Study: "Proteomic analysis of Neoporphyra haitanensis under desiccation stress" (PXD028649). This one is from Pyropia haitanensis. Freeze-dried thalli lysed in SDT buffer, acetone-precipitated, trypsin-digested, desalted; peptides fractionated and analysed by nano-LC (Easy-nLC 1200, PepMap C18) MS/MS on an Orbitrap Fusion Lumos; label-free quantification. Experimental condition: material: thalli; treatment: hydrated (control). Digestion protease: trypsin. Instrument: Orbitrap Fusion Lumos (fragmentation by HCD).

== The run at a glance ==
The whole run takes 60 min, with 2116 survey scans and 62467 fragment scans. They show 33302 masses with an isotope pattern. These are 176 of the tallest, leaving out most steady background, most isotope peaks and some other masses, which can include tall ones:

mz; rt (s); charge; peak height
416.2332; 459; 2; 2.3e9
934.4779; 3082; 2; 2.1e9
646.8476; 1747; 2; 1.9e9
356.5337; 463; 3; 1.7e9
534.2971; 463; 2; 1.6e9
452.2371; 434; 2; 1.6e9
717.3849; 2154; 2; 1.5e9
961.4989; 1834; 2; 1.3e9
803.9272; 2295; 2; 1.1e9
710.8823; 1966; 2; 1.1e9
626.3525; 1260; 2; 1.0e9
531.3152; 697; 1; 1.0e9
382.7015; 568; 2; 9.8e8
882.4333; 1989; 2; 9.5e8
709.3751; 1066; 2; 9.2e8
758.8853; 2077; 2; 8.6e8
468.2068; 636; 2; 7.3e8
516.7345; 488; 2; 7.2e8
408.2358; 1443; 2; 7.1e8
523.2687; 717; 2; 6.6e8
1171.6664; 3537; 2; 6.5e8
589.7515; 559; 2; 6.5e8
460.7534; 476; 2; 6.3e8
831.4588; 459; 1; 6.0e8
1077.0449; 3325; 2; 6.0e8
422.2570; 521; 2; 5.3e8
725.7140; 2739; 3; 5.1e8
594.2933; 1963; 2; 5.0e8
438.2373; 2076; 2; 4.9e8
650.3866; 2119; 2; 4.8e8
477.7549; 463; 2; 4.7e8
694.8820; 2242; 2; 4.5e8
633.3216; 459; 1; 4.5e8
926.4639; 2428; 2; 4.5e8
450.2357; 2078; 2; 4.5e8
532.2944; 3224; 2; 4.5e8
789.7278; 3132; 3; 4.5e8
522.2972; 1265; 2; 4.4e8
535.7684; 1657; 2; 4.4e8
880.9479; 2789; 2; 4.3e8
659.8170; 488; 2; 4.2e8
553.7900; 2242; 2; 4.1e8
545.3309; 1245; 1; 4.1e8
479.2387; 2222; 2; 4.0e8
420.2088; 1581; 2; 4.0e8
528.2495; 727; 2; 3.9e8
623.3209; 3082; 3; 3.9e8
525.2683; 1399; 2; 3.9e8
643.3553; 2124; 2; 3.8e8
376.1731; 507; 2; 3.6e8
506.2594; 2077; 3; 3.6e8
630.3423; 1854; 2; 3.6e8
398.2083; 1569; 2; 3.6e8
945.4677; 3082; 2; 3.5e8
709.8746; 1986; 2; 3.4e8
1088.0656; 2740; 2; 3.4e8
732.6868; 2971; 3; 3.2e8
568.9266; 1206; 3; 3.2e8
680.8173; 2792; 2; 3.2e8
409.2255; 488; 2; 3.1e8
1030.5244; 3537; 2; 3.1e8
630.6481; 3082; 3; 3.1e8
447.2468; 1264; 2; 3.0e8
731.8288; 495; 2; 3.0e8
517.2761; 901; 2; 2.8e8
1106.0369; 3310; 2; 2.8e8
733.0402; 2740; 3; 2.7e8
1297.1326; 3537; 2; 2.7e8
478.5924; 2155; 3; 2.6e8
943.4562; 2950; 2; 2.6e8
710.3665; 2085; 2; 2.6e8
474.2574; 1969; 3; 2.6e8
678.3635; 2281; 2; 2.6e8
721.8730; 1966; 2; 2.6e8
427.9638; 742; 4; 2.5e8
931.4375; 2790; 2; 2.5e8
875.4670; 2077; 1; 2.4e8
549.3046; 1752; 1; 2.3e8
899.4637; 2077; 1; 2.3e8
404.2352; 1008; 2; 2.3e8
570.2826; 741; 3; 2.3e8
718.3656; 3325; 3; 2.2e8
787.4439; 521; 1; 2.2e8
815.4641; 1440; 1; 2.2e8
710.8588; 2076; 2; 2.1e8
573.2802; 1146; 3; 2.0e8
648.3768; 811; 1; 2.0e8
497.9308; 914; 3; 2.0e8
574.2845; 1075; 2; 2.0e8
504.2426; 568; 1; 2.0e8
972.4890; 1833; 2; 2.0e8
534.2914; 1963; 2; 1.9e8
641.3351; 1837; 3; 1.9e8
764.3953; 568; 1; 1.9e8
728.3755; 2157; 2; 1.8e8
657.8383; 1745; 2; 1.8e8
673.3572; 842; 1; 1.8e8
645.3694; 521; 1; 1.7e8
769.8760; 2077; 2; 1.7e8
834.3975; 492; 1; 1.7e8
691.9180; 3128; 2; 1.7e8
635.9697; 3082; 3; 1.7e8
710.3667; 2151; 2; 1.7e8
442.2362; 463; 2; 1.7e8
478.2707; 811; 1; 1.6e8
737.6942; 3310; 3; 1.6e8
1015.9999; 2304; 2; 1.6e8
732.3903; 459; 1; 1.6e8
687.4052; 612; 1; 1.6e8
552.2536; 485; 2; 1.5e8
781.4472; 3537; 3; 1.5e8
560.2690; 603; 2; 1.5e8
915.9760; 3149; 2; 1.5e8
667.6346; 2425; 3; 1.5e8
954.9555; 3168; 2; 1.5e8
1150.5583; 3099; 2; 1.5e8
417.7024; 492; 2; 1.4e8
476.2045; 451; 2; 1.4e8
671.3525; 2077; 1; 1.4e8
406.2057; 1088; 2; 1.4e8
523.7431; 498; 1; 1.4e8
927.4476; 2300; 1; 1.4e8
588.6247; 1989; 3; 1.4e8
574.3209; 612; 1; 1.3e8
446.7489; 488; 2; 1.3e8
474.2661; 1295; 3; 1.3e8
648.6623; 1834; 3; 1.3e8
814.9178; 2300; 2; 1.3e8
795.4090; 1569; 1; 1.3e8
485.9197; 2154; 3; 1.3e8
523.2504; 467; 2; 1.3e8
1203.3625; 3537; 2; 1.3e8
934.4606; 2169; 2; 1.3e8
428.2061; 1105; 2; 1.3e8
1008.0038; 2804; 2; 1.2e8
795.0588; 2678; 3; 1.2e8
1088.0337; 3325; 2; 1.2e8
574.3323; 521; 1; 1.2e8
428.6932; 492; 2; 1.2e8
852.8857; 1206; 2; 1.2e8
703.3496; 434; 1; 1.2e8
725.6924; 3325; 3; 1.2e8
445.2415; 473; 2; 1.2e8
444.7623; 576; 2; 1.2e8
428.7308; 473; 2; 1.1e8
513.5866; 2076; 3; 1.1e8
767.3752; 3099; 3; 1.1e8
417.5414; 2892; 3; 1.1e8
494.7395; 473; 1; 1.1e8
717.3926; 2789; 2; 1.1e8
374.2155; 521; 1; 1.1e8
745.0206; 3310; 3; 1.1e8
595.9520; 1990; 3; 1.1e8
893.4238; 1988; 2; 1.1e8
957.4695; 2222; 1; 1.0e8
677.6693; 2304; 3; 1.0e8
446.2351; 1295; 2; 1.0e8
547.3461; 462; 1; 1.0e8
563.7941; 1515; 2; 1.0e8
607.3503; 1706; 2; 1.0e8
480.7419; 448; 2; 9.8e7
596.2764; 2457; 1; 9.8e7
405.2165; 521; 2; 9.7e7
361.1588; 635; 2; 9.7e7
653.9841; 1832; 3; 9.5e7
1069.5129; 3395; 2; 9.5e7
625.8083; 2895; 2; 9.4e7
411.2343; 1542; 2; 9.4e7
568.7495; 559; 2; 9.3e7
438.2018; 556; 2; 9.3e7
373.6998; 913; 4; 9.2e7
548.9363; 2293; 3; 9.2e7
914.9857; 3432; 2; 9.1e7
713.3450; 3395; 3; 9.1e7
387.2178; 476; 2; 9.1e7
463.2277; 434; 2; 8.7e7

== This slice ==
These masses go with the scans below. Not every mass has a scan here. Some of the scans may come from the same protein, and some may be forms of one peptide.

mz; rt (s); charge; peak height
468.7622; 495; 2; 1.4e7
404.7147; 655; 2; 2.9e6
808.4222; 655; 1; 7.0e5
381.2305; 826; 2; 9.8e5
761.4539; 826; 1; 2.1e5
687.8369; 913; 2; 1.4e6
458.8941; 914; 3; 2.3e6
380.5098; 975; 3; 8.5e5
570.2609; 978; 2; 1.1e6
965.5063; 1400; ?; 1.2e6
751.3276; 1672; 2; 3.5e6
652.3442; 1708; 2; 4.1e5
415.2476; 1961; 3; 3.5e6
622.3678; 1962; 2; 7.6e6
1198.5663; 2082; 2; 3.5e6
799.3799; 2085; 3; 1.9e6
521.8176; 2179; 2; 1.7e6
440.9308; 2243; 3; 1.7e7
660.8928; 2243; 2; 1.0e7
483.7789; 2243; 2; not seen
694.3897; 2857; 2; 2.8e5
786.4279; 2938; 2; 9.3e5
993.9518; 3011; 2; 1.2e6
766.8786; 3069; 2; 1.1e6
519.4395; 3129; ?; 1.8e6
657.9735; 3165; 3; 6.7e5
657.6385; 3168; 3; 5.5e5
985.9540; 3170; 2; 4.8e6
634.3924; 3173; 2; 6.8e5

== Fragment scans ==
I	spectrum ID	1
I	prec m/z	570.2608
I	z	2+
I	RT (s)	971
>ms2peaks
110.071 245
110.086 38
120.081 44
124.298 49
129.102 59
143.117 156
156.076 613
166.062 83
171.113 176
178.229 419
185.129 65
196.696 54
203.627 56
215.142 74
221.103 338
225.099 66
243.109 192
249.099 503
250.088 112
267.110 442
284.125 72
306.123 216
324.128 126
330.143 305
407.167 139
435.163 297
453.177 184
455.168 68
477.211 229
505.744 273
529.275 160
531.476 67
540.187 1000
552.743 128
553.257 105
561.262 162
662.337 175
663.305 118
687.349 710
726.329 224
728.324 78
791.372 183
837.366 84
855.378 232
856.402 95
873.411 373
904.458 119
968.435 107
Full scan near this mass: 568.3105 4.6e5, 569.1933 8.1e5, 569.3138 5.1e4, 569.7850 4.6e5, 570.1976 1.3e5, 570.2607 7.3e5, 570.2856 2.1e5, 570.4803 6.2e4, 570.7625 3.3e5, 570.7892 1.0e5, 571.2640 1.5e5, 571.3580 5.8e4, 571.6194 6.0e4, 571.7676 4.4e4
Peptide: EHGEPLFSSH
P(correct): 99%
Fragment matches: y1 = 156.076, y2 = 243.109, y3 = 330.143, y4 = 477.211, y6 = 687.349, y8 = 873.411, y9(2+) = 505.744, b2 = 267.110, b3 = 324.128, b4 = 453.177, b6 = 663.305, y2-18 = 225.099, b2-18 = 249.099, b3-18 = 306.123, b4-18 = 435.163, prec-18(2+) = 561.262, internal-GEP = 284.125, imm. H = 110.071, imm. F = 120.081

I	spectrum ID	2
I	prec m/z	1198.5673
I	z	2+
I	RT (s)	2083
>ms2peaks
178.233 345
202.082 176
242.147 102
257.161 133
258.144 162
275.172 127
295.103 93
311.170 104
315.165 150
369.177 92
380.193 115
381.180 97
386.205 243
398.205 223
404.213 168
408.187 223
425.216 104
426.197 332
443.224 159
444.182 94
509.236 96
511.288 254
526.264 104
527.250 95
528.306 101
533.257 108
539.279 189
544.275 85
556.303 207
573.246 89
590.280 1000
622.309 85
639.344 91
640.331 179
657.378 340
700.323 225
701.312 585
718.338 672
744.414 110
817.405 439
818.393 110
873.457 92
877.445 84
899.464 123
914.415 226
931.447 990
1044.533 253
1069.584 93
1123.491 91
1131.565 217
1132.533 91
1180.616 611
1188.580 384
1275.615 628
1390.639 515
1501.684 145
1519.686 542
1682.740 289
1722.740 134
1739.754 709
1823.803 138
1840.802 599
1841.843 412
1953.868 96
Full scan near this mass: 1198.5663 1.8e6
Peptide: AGISNLTGYEDSGSVNIQGEEQK
P(correct): 99%
Fragment matches: y2 = 275.172, y3 = 404.213, y4 = 533.257, y5 = 590.280, y6 = 718.338, y9 = 1044.533, y10 = 1131.565, y11 = 1188.580, y12 = 1275.615, y13 = 1390.639, y14 = 1519.686, y15 = 1682.740, y16 = 1739.754, y17 = 1840.802, y18 = 1953.868, b3 = 242.147, b5 = 443.224, b6 = 556.303, b9 = 877.445, y2-18 = 257.161, y2-17 = 258.144, y3-18 = 386.205, y5-17 = 573.246, y6-18 = 700.323, y6-17 = 701.312, y14-18 = 1501.684, y16-17 = 1722.740, y17-17 = 1823.803, b4-18 = 311.170, b5-18 = 425.216, b5-17 = 426.197, b6-17 = 539.279, b7-18 = 639.344, b7-17 = 640.331, internal-SN = 202.082, internal-ISN = 315.165

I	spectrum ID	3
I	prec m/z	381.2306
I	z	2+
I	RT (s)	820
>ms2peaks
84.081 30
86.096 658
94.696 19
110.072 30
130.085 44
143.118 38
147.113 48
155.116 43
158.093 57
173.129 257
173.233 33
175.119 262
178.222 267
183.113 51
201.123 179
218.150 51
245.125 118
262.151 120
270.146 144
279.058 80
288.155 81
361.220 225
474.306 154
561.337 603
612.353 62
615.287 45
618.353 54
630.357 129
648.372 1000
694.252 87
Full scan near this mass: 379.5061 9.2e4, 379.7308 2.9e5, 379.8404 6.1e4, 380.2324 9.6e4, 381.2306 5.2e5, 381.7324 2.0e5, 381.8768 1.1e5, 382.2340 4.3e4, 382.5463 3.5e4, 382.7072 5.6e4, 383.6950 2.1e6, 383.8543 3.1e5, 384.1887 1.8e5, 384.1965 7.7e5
Peptide: ISSLVSR
P(correct): 99%
Fragment matches: y1 = 175.119, y2 = 262.151, y3 = 361.220, y4 = 474.306, y5 = 561.337, y6 = 648.372, b2 = 201.123, b3 = 288.155, y1-17 = 158.093, y2-17 = 245.125, y6-18 = 630.357, b2-18 = 183.113, b3-18 = 270.146, a2 = 173.129, imm. L/I = 86.096

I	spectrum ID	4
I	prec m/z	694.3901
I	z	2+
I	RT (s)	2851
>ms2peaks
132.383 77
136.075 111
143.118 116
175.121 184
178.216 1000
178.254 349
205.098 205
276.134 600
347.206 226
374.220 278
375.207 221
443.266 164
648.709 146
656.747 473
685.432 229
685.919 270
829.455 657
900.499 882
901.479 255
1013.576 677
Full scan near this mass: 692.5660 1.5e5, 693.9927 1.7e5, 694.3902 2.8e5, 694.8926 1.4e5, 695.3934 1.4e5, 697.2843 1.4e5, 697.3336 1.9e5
Peptide: FGAVIAGGLIDAAGR
P(correct): 99%
Fragment matches: y1 = 175.121, y4 = 374.220, y9 = 829.455, y10 = 900.499, y11 = 1013.576, b2 = 205.098, b3 = 276.134, b4 = 375.207

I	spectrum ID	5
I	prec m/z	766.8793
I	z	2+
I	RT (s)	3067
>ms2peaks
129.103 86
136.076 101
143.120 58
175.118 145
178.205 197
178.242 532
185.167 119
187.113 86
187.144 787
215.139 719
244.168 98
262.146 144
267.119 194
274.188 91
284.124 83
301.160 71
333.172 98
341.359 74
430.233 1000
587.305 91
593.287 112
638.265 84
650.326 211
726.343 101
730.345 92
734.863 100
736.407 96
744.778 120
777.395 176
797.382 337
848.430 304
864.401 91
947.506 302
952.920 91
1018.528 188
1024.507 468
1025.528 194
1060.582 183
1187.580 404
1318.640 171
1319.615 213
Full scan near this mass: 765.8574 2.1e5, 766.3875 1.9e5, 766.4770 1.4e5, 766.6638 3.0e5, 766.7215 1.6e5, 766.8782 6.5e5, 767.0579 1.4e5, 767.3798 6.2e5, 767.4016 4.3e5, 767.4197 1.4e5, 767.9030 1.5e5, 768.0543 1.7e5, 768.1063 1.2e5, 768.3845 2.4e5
Peptide: TLMYGGIFGYPADK
P(correct): 99%
Fragment matches: y3 = 333.172, y4 = 430.233, y5 = 593.287, y6 = 650.326, y7 = 797.382, y10 = 1024.507, y11 = 1187.580, y12 = 1318.640, b2 = 215.139, y1-18 = 129.103, a2 = 187.144, internal-PAD = 284.124, imm. Y = 136.076

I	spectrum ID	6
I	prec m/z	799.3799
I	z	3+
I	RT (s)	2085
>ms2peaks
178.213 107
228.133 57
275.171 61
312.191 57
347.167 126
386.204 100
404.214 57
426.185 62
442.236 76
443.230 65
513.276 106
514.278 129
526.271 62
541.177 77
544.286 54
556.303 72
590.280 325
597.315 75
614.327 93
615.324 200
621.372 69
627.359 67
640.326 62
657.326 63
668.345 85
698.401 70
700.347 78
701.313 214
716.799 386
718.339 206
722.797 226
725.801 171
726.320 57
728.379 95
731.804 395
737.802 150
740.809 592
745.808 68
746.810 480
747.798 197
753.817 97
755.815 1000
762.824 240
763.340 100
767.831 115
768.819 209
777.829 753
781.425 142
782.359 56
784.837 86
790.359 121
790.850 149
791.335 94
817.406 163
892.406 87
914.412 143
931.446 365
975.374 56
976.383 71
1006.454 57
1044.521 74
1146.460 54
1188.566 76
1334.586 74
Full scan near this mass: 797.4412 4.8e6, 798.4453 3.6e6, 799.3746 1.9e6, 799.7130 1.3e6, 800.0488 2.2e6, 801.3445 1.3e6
The same neutral mass as scan 2, at another charge and at about the same time. The peaks in common include scan 2's b5, b6, y2, y3, y5, y6, y9 and y11.
Peptide: AGISNLTGYEDSGSVNIQGEEQK
P(correct): 90%
Fragment matches: y2 = 275.171, y3 = 404.214, y5 = 590.280, y6 = 718.339, y9 = 1044.521, y11 = 1188.566, b5 = 443.230, b6 = 556.303, y3-18 = 386.204, y6-17 = 701.313, b7-17 = 640.326, b14-18 = 1334.586

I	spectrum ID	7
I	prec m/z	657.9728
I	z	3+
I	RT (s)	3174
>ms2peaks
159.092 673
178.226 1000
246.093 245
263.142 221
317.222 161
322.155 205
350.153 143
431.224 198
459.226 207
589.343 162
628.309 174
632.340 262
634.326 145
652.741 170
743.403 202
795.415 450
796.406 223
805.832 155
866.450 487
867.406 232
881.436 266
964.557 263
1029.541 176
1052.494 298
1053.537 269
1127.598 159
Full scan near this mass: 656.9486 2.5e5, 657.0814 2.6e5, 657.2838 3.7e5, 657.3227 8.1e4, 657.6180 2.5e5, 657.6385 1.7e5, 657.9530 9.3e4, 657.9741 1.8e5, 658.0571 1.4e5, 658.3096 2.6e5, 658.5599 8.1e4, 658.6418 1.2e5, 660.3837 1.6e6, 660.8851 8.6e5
Peptide: MNIDTDTQWAYWEGIK at M+1
P(correct): 90%
Fragment matches: y3 = 317.222, y5 = 632.340, y6 = 795.415, y7 = 866.450, b2 = 246.093, imm. W = 159.092

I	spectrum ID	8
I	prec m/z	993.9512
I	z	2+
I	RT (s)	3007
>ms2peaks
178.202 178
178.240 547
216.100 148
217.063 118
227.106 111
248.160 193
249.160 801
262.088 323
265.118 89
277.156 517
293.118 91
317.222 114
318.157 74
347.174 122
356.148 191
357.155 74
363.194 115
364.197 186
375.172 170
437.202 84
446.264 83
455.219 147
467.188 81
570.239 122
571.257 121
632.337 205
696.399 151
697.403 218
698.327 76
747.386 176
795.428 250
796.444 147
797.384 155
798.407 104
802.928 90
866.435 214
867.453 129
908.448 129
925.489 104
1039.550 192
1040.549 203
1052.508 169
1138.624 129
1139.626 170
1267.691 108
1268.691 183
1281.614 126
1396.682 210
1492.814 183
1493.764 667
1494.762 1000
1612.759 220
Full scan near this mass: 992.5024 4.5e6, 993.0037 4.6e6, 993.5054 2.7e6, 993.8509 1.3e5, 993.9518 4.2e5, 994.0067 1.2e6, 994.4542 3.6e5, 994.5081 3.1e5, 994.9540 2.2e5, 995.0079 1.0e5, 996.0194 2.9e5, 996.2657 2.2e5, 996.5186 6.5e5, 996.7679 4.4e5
Peptide: M[Oxidation]NIDTDTQWAYWEGIK
P(correct): 99%
Fragment matches: y3 = 317.222, y4 = 446.264, y5 = 632.337, y7 = 866.435, y8 = 1052.508, y10 = 1281.614, y11 = 1396.682, y13 = 1612.759, b2 = 262.088, b3 = 375.172, b3-18 = 357.155, a3 = 347.174

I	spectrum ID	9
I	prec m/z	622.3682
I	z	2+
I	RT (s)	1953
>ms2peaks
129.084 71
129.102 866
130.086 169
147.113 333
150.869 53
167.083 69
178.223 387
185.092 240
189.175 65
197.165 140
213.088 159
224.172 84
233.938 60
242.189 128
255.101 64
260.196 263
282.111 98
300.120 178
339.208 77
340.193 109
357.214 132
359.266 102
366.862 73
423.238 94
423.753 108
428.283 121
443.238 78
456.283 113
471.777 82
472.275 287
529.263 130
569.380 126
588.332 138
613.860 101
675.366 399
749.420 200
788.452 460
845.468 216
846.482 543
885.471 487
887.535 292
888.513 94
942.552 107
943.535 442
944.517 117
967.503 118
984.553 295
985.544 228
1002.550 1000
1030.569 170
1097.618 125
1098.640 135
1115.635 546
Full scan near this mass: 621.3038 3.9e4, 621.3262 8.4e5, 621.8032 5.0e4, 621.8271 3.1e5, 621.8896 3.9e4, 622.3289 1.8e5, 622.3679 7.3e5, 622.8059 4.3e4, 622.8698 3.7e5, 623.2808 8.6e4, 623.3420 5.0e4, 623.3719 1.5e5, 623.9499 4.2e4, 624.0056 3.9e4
Peptide: KLDVLSNDVLK
P(correct): 99%
Fragment matches: y1 = 147.113, y2 = 260.196, y3 = 359.266, y5 = 588.332, y6 = 675.366, y7 = 788.452, y8 = 887.535, y9 = 1002.550, y10 = 1115.635, b2 = 242.189, b3 = 357.214, b4 = 456.283, b8 = 885.471, b8(2+) = 443.238, b9 = 984.553, b10 = 1097.618, y1-18 = 129.102, y1-17 = 130.086, b2-18 = 224.172, b3-18 = 339.208, b3-17 = 340.193, b9-17 = 967.503, prec-17(2+) = 613.860

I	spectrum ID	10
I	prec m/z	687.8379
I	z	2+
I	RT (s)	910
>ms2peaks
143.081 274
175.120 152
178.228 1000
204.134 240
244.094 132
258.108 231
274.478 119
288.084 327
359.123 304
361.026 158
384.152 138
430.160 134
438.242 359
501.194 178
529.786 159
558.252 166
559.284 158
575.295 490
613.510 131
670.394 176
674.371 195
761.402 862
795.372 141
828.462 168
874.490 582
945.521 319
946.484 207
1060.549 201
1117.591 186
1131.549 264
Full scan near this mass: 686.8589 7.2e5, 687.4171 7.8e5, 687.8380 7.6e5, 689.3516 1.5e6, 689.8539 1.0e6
Peptide: AADGDAISVHYAGK
P(correct): 99%
Fragment matches: y2 = 204.134, y4 = 438.242, y5 = 575.295, y6 = 674.371, y7 = 761.402, y8 = 874.490, y9 = 945.521, y10 = 1060.549, y11 = 1117.591, y11(2+) = 559.284, b2 = 143.081, b3 = 258.108, b5 = 430.160, b6 = 501.194, internal-ADG = 244.094, internal-DGD = 288.084, internal-ADGD = 359.123

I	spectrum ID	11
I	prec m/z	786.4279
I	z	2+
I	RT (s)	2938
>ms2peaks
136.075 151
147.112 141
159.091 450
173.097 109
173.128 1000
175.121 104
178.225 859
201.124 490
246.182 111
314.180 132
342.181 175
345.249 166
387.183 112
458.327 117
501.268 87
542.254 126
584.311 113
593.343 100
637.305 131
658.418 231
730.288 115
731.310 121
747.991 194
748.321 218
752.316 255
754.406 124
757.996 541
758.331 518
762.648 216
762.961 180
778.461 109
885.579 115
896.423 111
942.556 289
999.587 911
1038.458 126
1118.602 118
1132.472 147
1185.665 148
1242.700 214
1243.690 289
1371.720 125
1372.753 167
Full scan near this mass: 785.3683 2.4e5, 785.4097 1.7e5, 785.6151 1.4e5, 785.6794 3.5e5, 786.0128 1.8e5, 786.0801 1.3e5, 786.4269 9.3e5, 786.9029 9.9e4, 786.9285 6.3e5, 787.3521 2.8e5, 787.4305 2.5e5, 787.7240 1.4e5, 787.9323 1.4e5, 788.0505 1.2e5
Peptide: TVEGWGGGGIAEIVVK
P(correct): 99%
Fragment matches: y1 = 147.112, y2 = 246.182, y3 = 345.249, y4 = 458.327, y6 = 658.418, y10 = 942.556, y11 = 999.587, y12 = 1185.665, y12(2+) = 593.343, y13 = 1242.700, y14 = 1371.720, b2 = 201.124, b4 = 387.183, b10-18 = 896.423, a2 = 173.128, imm. W = 159.091

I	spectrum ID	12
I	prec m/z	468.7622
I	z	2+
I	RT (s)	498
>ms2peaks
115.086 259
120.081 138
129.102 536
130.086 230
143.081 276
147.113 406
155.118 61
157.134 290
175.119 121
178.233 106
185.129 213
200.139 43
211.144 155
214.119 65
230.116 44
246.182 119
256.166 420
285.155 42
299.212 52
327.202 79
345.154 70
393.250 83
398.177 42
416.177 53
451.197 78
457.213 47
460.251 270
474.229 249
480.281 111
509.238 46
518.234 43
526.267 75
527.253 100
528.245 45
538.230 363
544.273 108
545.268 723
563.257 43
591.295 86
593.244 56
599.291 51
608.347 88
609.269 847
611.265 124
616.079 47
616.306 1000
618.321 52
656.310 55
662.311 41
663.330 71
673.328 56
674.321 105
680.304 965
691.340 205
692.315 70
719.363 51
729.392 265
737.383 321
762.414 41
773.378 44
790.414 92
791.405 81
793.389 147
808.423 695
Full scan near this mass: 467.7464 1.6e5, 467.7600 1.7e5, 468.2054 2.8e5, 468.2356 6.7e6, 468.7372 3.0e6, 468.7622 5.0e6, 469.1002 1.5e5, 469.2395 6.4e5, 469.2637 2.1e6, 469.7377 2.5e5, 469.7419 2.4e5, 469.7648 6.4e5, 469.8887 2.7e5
Peptide: KAEQSFVK
P(correct): 99%
Fragment matches: y1 = 147.113, y2 = 246.182, y3 = 393.250, y4 = 480.281, y5 = 608.347, y6 = 737.383, y7 = 808.423, b2 = 200.139, b5 = 544.273, b6 = 691.340, b7 = 790.414, y1-18 = 129.102, y1-17 = 130.086, b5-18 = 526.267, b5-17 = 527.253, b6-18 = 673.328, b6-17 = 674.321, b7-17 = 773.378, a7 = 762.414, prec-17(2+) = 460.251, internal-AEQS = 416.177, imm. F = 120.081

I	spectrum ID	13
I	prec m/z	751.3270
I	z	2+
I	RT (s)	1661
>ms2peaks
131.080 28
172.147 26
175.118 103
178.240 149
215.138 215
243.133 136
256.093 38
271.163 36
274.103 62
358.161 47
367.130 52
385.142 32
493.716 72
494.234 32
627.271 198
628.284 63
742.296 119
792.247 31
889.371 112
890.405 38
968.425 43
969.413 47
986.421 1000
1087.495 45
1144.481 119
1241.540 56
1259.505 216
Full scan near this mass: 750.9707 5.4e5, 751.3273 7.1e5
Peptide: LEDGTPFDSSYDR
P(correct): 99%
Fragment matches: y1 = 175.118, y5 = 627.271, y6 = 742.296, y7 = 889.371, y8 = 986.421, y8(2+) = 493.716, y10 = 1144.481, y11 = 1259.505, b2 = 243.133, b3 = 358.161, y8-18 = 968.425, y8-17 = 969.413, a2 = 215.138, internal-DGT-18 = 256.093, internal-DGT = 274.103

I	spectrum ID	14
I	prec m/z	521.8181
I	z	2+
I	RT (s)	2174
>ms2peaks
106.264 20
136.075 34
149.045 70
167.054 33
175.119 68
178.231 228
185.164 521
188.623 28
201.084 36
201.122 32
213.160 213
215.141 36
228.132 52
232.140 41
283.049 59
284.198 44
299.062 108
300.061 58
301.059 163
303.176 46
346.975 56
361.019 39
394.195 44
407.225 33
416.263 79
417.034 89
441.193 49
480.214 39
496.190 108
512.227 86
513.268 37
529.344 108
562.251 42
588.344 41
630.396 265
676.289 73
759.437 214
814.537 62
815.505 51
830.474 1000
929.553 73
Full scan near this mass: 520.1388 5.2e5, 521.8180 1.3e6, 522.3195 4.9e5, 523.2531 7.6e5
Peptide: LVADTLLAAR
P(correct): 55%
Fragment matches: y1 = 175.119, y7 = 759.437, y8 = 830.474, y9 = 929.553, b2 = 213.160, b3 = 284.198, y8-17(2+) = 407.225, a2 = 185.164, internal-TL = 215.141

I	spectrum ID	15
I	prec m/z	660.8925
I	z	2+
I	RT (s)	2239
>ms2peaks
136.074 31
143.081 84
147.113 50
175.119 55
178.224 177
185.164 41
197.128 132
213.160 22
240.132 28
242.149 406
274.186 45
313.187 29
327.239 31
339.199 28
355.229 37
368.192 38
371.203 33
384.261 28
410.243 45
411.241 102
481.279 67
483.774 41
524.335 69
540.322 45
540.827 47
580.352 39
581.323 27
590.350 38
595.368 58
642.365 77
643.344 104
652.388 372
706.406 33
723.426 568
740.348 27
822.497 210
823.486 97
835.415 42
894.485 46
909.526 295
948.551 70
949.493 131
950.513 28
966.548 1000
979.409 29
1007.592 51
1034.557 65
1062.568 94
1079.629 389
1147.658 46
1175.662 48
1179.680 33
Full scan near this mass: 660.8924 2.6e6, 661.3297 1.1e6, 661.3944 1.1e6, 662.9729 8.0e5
Peptide: AAVLGSVAGALHVR
P(correct): 99%
Fragment matches: y1 = 175.119, y2 = 274.186, y3 = 411.241, y4 = 524.335, y5 = 595.368, y6 = 652.388, y7 = 723.426, y8 = 822.497, y9 = 909.526, y10 = 966.548, y10(2+) = 483.774, y11 = 1079.629, y11(2+) = 540.322, b2 = 143.081, b3 = 242.149, b4 = 355.229, y7-17 = 706.406, y10-18 = 948.551, b6-18 = 481.279, b7-18 = 580.352, a4 = 327.239, internal-VL-28 = 185.164, internal-VL = 213.160, internal-AGAL = 313.187, y11(2+) iso1 = 540.827

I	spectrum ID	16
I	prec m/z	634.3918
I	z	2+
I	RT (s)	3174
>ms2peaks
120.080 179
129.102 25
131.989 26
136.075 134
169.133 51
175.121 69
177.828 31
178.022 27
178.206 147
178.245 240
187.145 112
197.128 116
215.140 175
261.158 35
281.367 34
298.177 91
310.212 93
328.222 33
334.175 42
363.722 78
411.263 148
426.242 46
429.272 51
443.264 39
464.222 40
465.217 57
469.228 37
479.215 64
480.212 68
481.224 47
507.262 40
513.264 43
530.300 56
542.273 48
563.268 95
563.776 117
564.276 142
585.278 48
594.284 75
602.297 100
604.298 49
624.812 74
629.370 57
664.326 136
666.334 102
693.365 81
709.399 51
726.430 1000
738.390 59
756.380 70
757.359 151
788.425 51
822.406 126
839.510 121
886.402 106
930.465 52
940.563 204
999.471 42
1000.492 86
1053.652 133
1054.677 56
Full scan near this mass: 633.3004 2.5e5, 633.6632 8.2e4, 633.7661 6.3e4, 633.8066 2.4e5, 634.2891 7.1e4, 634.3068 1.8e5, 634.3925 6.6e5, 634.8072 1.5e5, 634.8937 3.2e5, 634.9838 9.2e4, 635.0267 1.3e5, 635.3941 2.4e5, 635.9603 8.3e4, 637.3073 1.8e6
Peptide: ITLTLPVLNAGR
P(correct): 99%
Fragment matches: y1 = 175.121, y5 = 530.300, y6 = 629.370, y7 = 726.430, y7(2+) = 363.722, y8 = 839.510, y9 = 940.563, y10 = 1053.652, b2 = 215.140, b3 = 328.222, b4 = 429.272, y7-17 = 709.399, b2-18 = 197.128, b3-18 = 310.212, b4-18 = 411.263, a2 = 187.145

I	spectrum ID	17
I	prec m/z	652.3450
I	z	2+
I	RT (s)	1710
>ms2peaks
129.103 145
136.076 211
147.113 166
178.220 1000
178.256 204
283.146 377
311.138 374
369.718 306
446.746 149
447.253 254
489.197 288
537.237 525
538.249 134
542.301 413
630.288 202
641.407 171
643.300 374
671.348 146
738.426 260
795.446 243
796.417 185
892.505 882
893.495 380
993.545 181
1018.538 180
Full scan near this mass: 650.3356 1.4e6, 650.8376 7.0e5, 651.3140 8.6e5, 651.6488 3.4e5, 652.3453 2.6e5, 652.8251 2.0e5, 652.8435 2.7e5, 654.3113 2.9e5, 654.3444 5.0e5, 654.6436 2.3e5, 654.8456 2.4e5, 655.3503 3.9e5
Peptide: FYTPGPVGPAAAR
P(correct): 90%
Fragment matches: y6 = 542.301, y8 = 738.426, y8(2+) = 369.718, y9 = 795.446, y10 = 892.505, y10(2+) = 446.746, y11 = 993.545, b2 = 311.138, a2 = 283.146, imm. Y = 136.076

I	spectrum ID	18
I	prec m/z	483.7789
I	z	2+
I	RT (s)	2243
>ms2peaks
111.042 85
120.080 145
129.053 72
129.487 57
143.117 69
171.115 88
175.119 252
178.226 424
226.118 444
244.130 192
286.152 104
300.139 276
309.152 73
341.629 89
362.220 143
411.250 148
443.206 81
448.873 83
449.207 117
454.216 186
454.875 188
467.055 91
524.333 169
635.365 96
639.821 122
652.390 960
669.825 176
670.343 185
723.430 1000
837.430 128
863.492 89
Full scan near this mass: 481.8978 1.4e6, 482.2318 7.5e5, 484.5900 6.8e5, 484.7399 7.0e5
Relative to scan 15, the neutral mass is about 354.23 Da lighter. Recurring here: that scan's y1, y3, y4, y6 and y7.
Peptide: GSVAGALHVR
P(correct): 99%
Fragment matches: y1 = 175.119, y3 = 411.250, y4 = 524.333, y6 = 652.390, y7 = 723.430, y7(2+) = 362.220, b3 = 244.130, y6-17 = 635.365, b3-18 = 226.118, internal-VA = 171.115

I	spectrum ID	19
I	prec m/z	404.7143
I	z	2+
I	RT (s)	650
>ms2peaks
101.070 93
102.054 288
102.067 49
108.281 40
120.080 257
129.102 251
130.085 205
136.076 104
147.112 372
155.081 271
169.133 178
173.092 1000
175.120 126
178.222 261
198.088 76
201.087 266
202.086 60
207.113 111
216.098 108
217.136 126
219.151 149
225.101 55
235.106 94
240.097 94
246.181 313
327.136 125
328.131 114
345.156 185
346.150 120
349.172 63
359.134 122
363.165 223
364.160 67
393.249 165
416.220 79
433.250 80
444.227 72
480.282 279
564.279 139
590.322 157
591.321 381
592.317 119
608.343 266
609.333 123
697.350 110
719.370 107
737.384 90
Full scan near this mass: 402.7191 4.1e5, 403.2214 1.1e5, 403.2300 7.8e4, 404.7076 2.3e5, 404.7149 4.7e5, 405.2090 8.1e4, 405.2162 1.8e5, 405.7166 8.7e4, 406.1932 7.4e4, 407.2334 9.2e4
Compared with scan 12, this peptide measures about 128.10 Da lighter. Recurring here: that scan's y1, y2, y3, y4, y5 and y6.
Peptide: AEQSFVK
P(correct): 95%
Fragment matches: y1 = 147.112, y2 = 246.181, y3 = 393.249, y4 = 480.282, y5 = 608.343, y6 = 737.384, b2 = 201.087, y1-18 = 129.102, y1-17 = 130.085, y5-18 = 590.322, y5-17 = 591.321, y6-18 = 719.370, a2 = 173.092, internal-QS-18 = 198.088, internal-SF-28 = 207.113, internal-QS = 216.098, internal-SF = 235.106, internal-QSF-18 = 345.156, internal-QSF = 363.165, imm. Q = 101.070, imm. E = 102.054, imm. F = 120.080

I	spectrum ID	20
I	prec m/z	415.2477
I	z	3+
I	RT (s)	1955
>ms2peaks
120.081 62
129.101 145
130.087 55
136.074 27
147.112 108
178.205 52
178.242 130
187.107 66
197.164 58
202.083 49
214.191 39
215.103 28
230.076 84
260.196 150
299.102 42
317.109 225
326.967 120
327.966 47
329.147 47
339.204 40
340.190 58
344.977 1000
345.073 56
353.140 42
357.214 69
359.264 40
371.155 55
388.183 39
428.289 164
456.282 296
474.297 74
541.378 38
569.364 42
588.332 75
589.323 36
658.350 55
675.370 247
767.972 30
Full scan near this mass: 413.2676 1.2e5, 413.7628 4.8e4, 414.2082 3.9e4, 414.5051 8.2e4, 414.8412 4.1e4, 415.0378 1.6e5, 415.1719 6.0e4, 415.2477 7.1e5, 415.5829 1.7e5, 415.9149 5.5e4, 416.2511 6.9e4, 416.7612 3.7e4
Same neutral mass as scan 9, at another charge and at about the same time. The peaks in common include that scan's b3, b4, y1, y2, y3, y5 and y6.
Peptide: KLDVLSNDVLK
P(correct): 99%
Fragment matches: y1 = 147.112, y2 = 260.196, y3 = 359.264, y4 = 474.297, y5 = 588.332, y6 = 675.370, b3 = 357.214, b4 = 456.282, b5 = 569.364, y1-18 = 129.101, y1-17 = 130.087, y6-17 = 658.350, b3-18 = 339.204, b3-17 = 340.190, a2 = 214.191, a4 = 428.289, internal-SND = 317.109, internal-NDV = 329.147

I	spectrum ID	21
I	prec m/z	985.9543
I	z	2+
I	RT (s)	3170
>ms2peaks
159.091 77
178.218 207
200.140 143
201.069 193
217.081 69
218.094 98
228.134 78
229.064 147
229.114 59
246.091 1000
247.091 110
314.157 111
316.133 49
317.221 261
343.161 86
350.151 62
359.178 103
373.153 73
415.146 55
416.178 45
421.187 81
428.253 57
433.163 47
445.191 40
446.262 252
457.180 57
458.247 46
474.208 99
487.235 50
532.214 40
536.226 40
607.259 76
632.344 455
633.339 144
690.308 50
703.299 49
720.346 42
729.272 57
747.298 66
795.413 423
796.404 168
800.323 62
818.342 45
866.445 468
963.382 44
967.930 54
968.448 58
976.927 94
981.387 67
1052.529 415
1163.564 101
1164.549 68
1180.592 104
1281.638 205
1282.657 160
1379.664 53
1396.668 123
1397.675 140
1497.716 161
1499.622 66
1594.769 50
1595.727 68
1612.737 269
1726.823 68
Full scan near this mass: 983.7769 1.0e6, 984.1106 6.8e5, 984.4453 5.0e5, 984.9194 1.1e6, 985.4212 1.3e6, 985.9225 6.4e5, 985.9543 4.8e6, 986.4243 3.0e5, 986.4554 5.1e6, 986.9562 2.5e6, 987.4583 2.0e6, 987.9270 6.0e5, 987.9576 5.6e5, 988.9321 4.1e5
Relative to scan 8, the neutral mass is about 15.99 Da lighter. Recurring here: that scan's y3, y4, y5, y7, y8, y10, y11 and y13. Moved by the same mass: scan 8's b2 to 246.091, b3 to 359.178.
Peptide: MNIDTDTQWAYWEGIK
P(correct): 99%
Fragment matches: y3 = 317.221, y4 = 446.262, y5 = 632.344, y6 = 795.413, y7 = 866.445, y8 = 1052.529, y9 = 1180.592, y10 = 1281.638, y11 = 1396.668, y12 = 1497.716, y13 = 1612.737, b2 = 246.091, b3 = 359.178, b4 = 474.208, y4-18 = 428.253, y9-17 = 1163.564, y11-17 = 1379.664, y13-17 = 1595.727, b2-17 = 229.064, b4-17 = 457.180, a2 = 218.094, internal-NI-28 = 200.140, internal-NI = 228.134, internal-WE = 316.133, internal-YW = 350.151, internal-WEG = 373.153, internal-WAY = 421.187, internal-DTDT = 433.163, internal-TQWA = 487.235, imm. W = 159.091, y11 iso1 = 1397.675

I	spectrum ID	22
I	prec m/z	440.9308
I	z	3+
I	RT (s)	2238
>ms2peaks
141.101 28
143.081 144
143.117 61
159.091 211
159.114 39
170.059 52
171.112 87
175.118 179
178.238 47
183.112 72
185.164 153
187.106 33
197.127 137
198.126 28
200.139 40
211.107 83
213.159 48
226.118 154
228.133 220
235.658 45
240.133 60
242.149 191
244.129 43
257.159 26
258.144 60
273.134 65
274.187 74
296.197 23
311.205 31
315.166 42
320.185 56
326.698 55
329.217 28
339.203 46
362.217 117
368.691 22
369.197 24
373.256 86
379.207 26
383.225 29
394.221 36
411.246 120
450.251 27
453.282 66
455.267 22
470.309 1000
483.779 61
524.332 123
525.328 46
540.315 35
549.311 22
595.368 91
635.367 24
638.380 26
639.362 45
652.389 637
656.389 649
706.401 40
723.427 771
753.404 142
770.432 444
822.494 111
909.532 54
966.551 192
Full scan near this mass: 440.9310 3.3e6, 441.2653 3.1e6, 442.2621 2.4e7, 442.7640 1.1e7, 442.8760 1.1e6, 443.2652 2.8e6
The same neutral mass as scan 15, at another charge and at about the same time. The peaks in common include scan 15's y5, y6, y7, y8, y9, y10, y10(2+) and y11(2+).
Peptide: AAVLGSVAGALHVR
P(correct): 99%
Fragment matches: y1 = 175.118, y2 = 274.187, y3 = 411.246, y4 = 524.332, y5 = 595.368, y6 = 652.389, y6(2+) = 326.698, y7 = 723.427, y7(2+) = 362.217, y8 = 822.494, y9 = 909.532, y9(2+) = 455.267, y10 = 966.551, y10(2+) = 483.779, y11(2+) = 540.315, b2 = 143.081, b3 = 242.149, y2-17 = 257.159, y3-17 = 394.221, y6-17 = 635.367, y7-17 = 706.401, internal-AV-28 = 143.117, internal-SV-28 = 159.114, internal-AV = 171.112, internal-VL-28 = 185.164, internal-SV = 187.106, internal-VL = 213.159, internal-GSV-18 = 226.118, internal-VAG = 228.133, internal-LGS-18 = 240.133, internal-GSV = 244.129, internal-LGS = 258.144, internal-GSVA = 315.166, internal-GALH = 379.207

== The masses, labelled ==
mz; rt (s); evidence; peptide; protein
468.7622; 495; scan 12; KAEQSFVK; Uncharacterized protein (A0ACC3BUR7)
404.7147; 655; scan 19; AEQSFVK; Uncharacterized protein (A0ACC3BUR7)
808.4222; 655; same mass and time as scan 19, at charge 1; AEQSFVK; Uncharacterized protein (A0ACC3BUR7)
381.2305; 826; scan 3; ISSLVSR; Uncharacterized protein (A0ACC3BS32)
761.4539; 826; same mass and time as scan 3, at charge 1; ISSLVSR; Uncharacterized protein (A0ACC3BS32)
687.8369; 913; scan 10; AADGDAISVHYAGK; Uncharacterized protein (A0ACC3C9Q3)
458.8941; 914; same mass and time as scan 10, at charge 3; AADGDAISVHYAGK; Uncharacterized protein (A0ACC3C9Q3)
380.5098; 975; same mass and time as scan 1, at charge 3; EHGEPLFSSH; Uncharacterized protein (A0ACC3BUR7)
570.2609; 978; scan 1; EHGEPLFSSH; Uncharacterized protein (A0ACC3BUR7)
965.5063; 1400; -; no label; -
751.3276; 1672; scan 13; LEDGTPFDSSYDR; Uncharacterized protein (A0ACC3C9Q3)
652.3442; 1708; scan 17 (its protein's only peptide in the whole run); FYTPGPVGPAAAR; Uncharacterized protein (A0ACC3CA37) (rests on one peptide)
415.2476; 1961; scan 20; KLDVLSNDVLK; Uncharacterized protein (A0ACC3BS32)
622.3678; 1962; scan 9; KLDVLSNDVLK; Uncharacterized protein (A0ACC3BS32)
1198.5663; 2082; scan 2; AGISNLTGYEDSGSVNIQGEEQK; Uncharacterized protein (A0ACC3BS32)
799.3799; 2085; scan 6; AGISNLTGYEDSGSVNIQGEEQK; Uncharacterized protein (A0ACC3BS32)
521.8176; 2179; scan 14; LVADTLLAAR (uncertain); Uncharacterized protein (A0ACC3C9U0), if the peptide is right
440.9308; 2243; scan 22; AAVLGSVAGALHVR; Uncharacterized protein (A0ACC3BUR7)
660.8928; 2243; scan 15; AAVLGSVAGALHVR; Uncharacterized protein (A0ACC3BUR7)
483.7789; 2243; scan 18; GSVAGALHVR; Uncharacterized protein (A0ACC3BUR7)
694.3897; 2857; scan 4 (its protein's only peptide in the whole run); FGAVIAGGLIDAAGR; Uncharacterized protein (A0ACC3CED0) (rests on one peptide)
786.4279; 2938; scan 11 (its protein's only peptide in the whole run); TVEGWGGGGIAEIVVK; Uncharacterized protein (A0ACC3BJF1) (rests on one peptide)
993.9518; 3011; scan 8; M[Oxidation]NIDTDTQWAYWEGIK; Uncharacterized protein (A0ACC3BUR7)
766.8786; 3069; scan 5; TLMYGGIFGYPADK; Uncharacterized protein (A0ACC3BS32)
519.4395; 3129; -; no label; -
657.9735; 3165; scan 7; MNIDTDTQWAYWEGIK at M+1; Uncharacterized protein (A0ACC3BUR7)
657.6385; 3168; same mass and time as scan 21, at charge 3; MNIDTDTQWAYWEGIK; Uncharacterized protein (A0ACC3BUR7)
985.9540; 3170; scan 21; MNIDTDTQWAYWEGIK; Uncharacterized protein (A0ACC3BUR7)
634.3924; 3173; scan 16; ITLTLPVLNAGR; Uncharacterized protein (A0ACC3C9U0)

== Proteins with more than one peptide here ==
- Scans 1, 7, 8, 12, 15, 18, 19, 21 and 22: 6 peptides of Uncharacterized protein (I4F81_004361, A0ACC3BUR7, Pyropia yezoensis). These scans cover residues 80-93, 131-140, 285-300 and 336-343 of its 358 residues.
- Scans 2, 3, 5, 6, 9 and 20: 4 peptides of Uncharacterized protein (I4F81_003392, A0ACC3BS32, Pyropia yezoensis). These scans cover residues 80-120 and 309-322 of its 389 residues.
- Scans 10 and 13: 2 peptides of Uncharacterized protein (I4F81_009048, A0ACC3C9Q3, Pyropia yezoensis). These scans cover residues 107-133 of its 208 residues.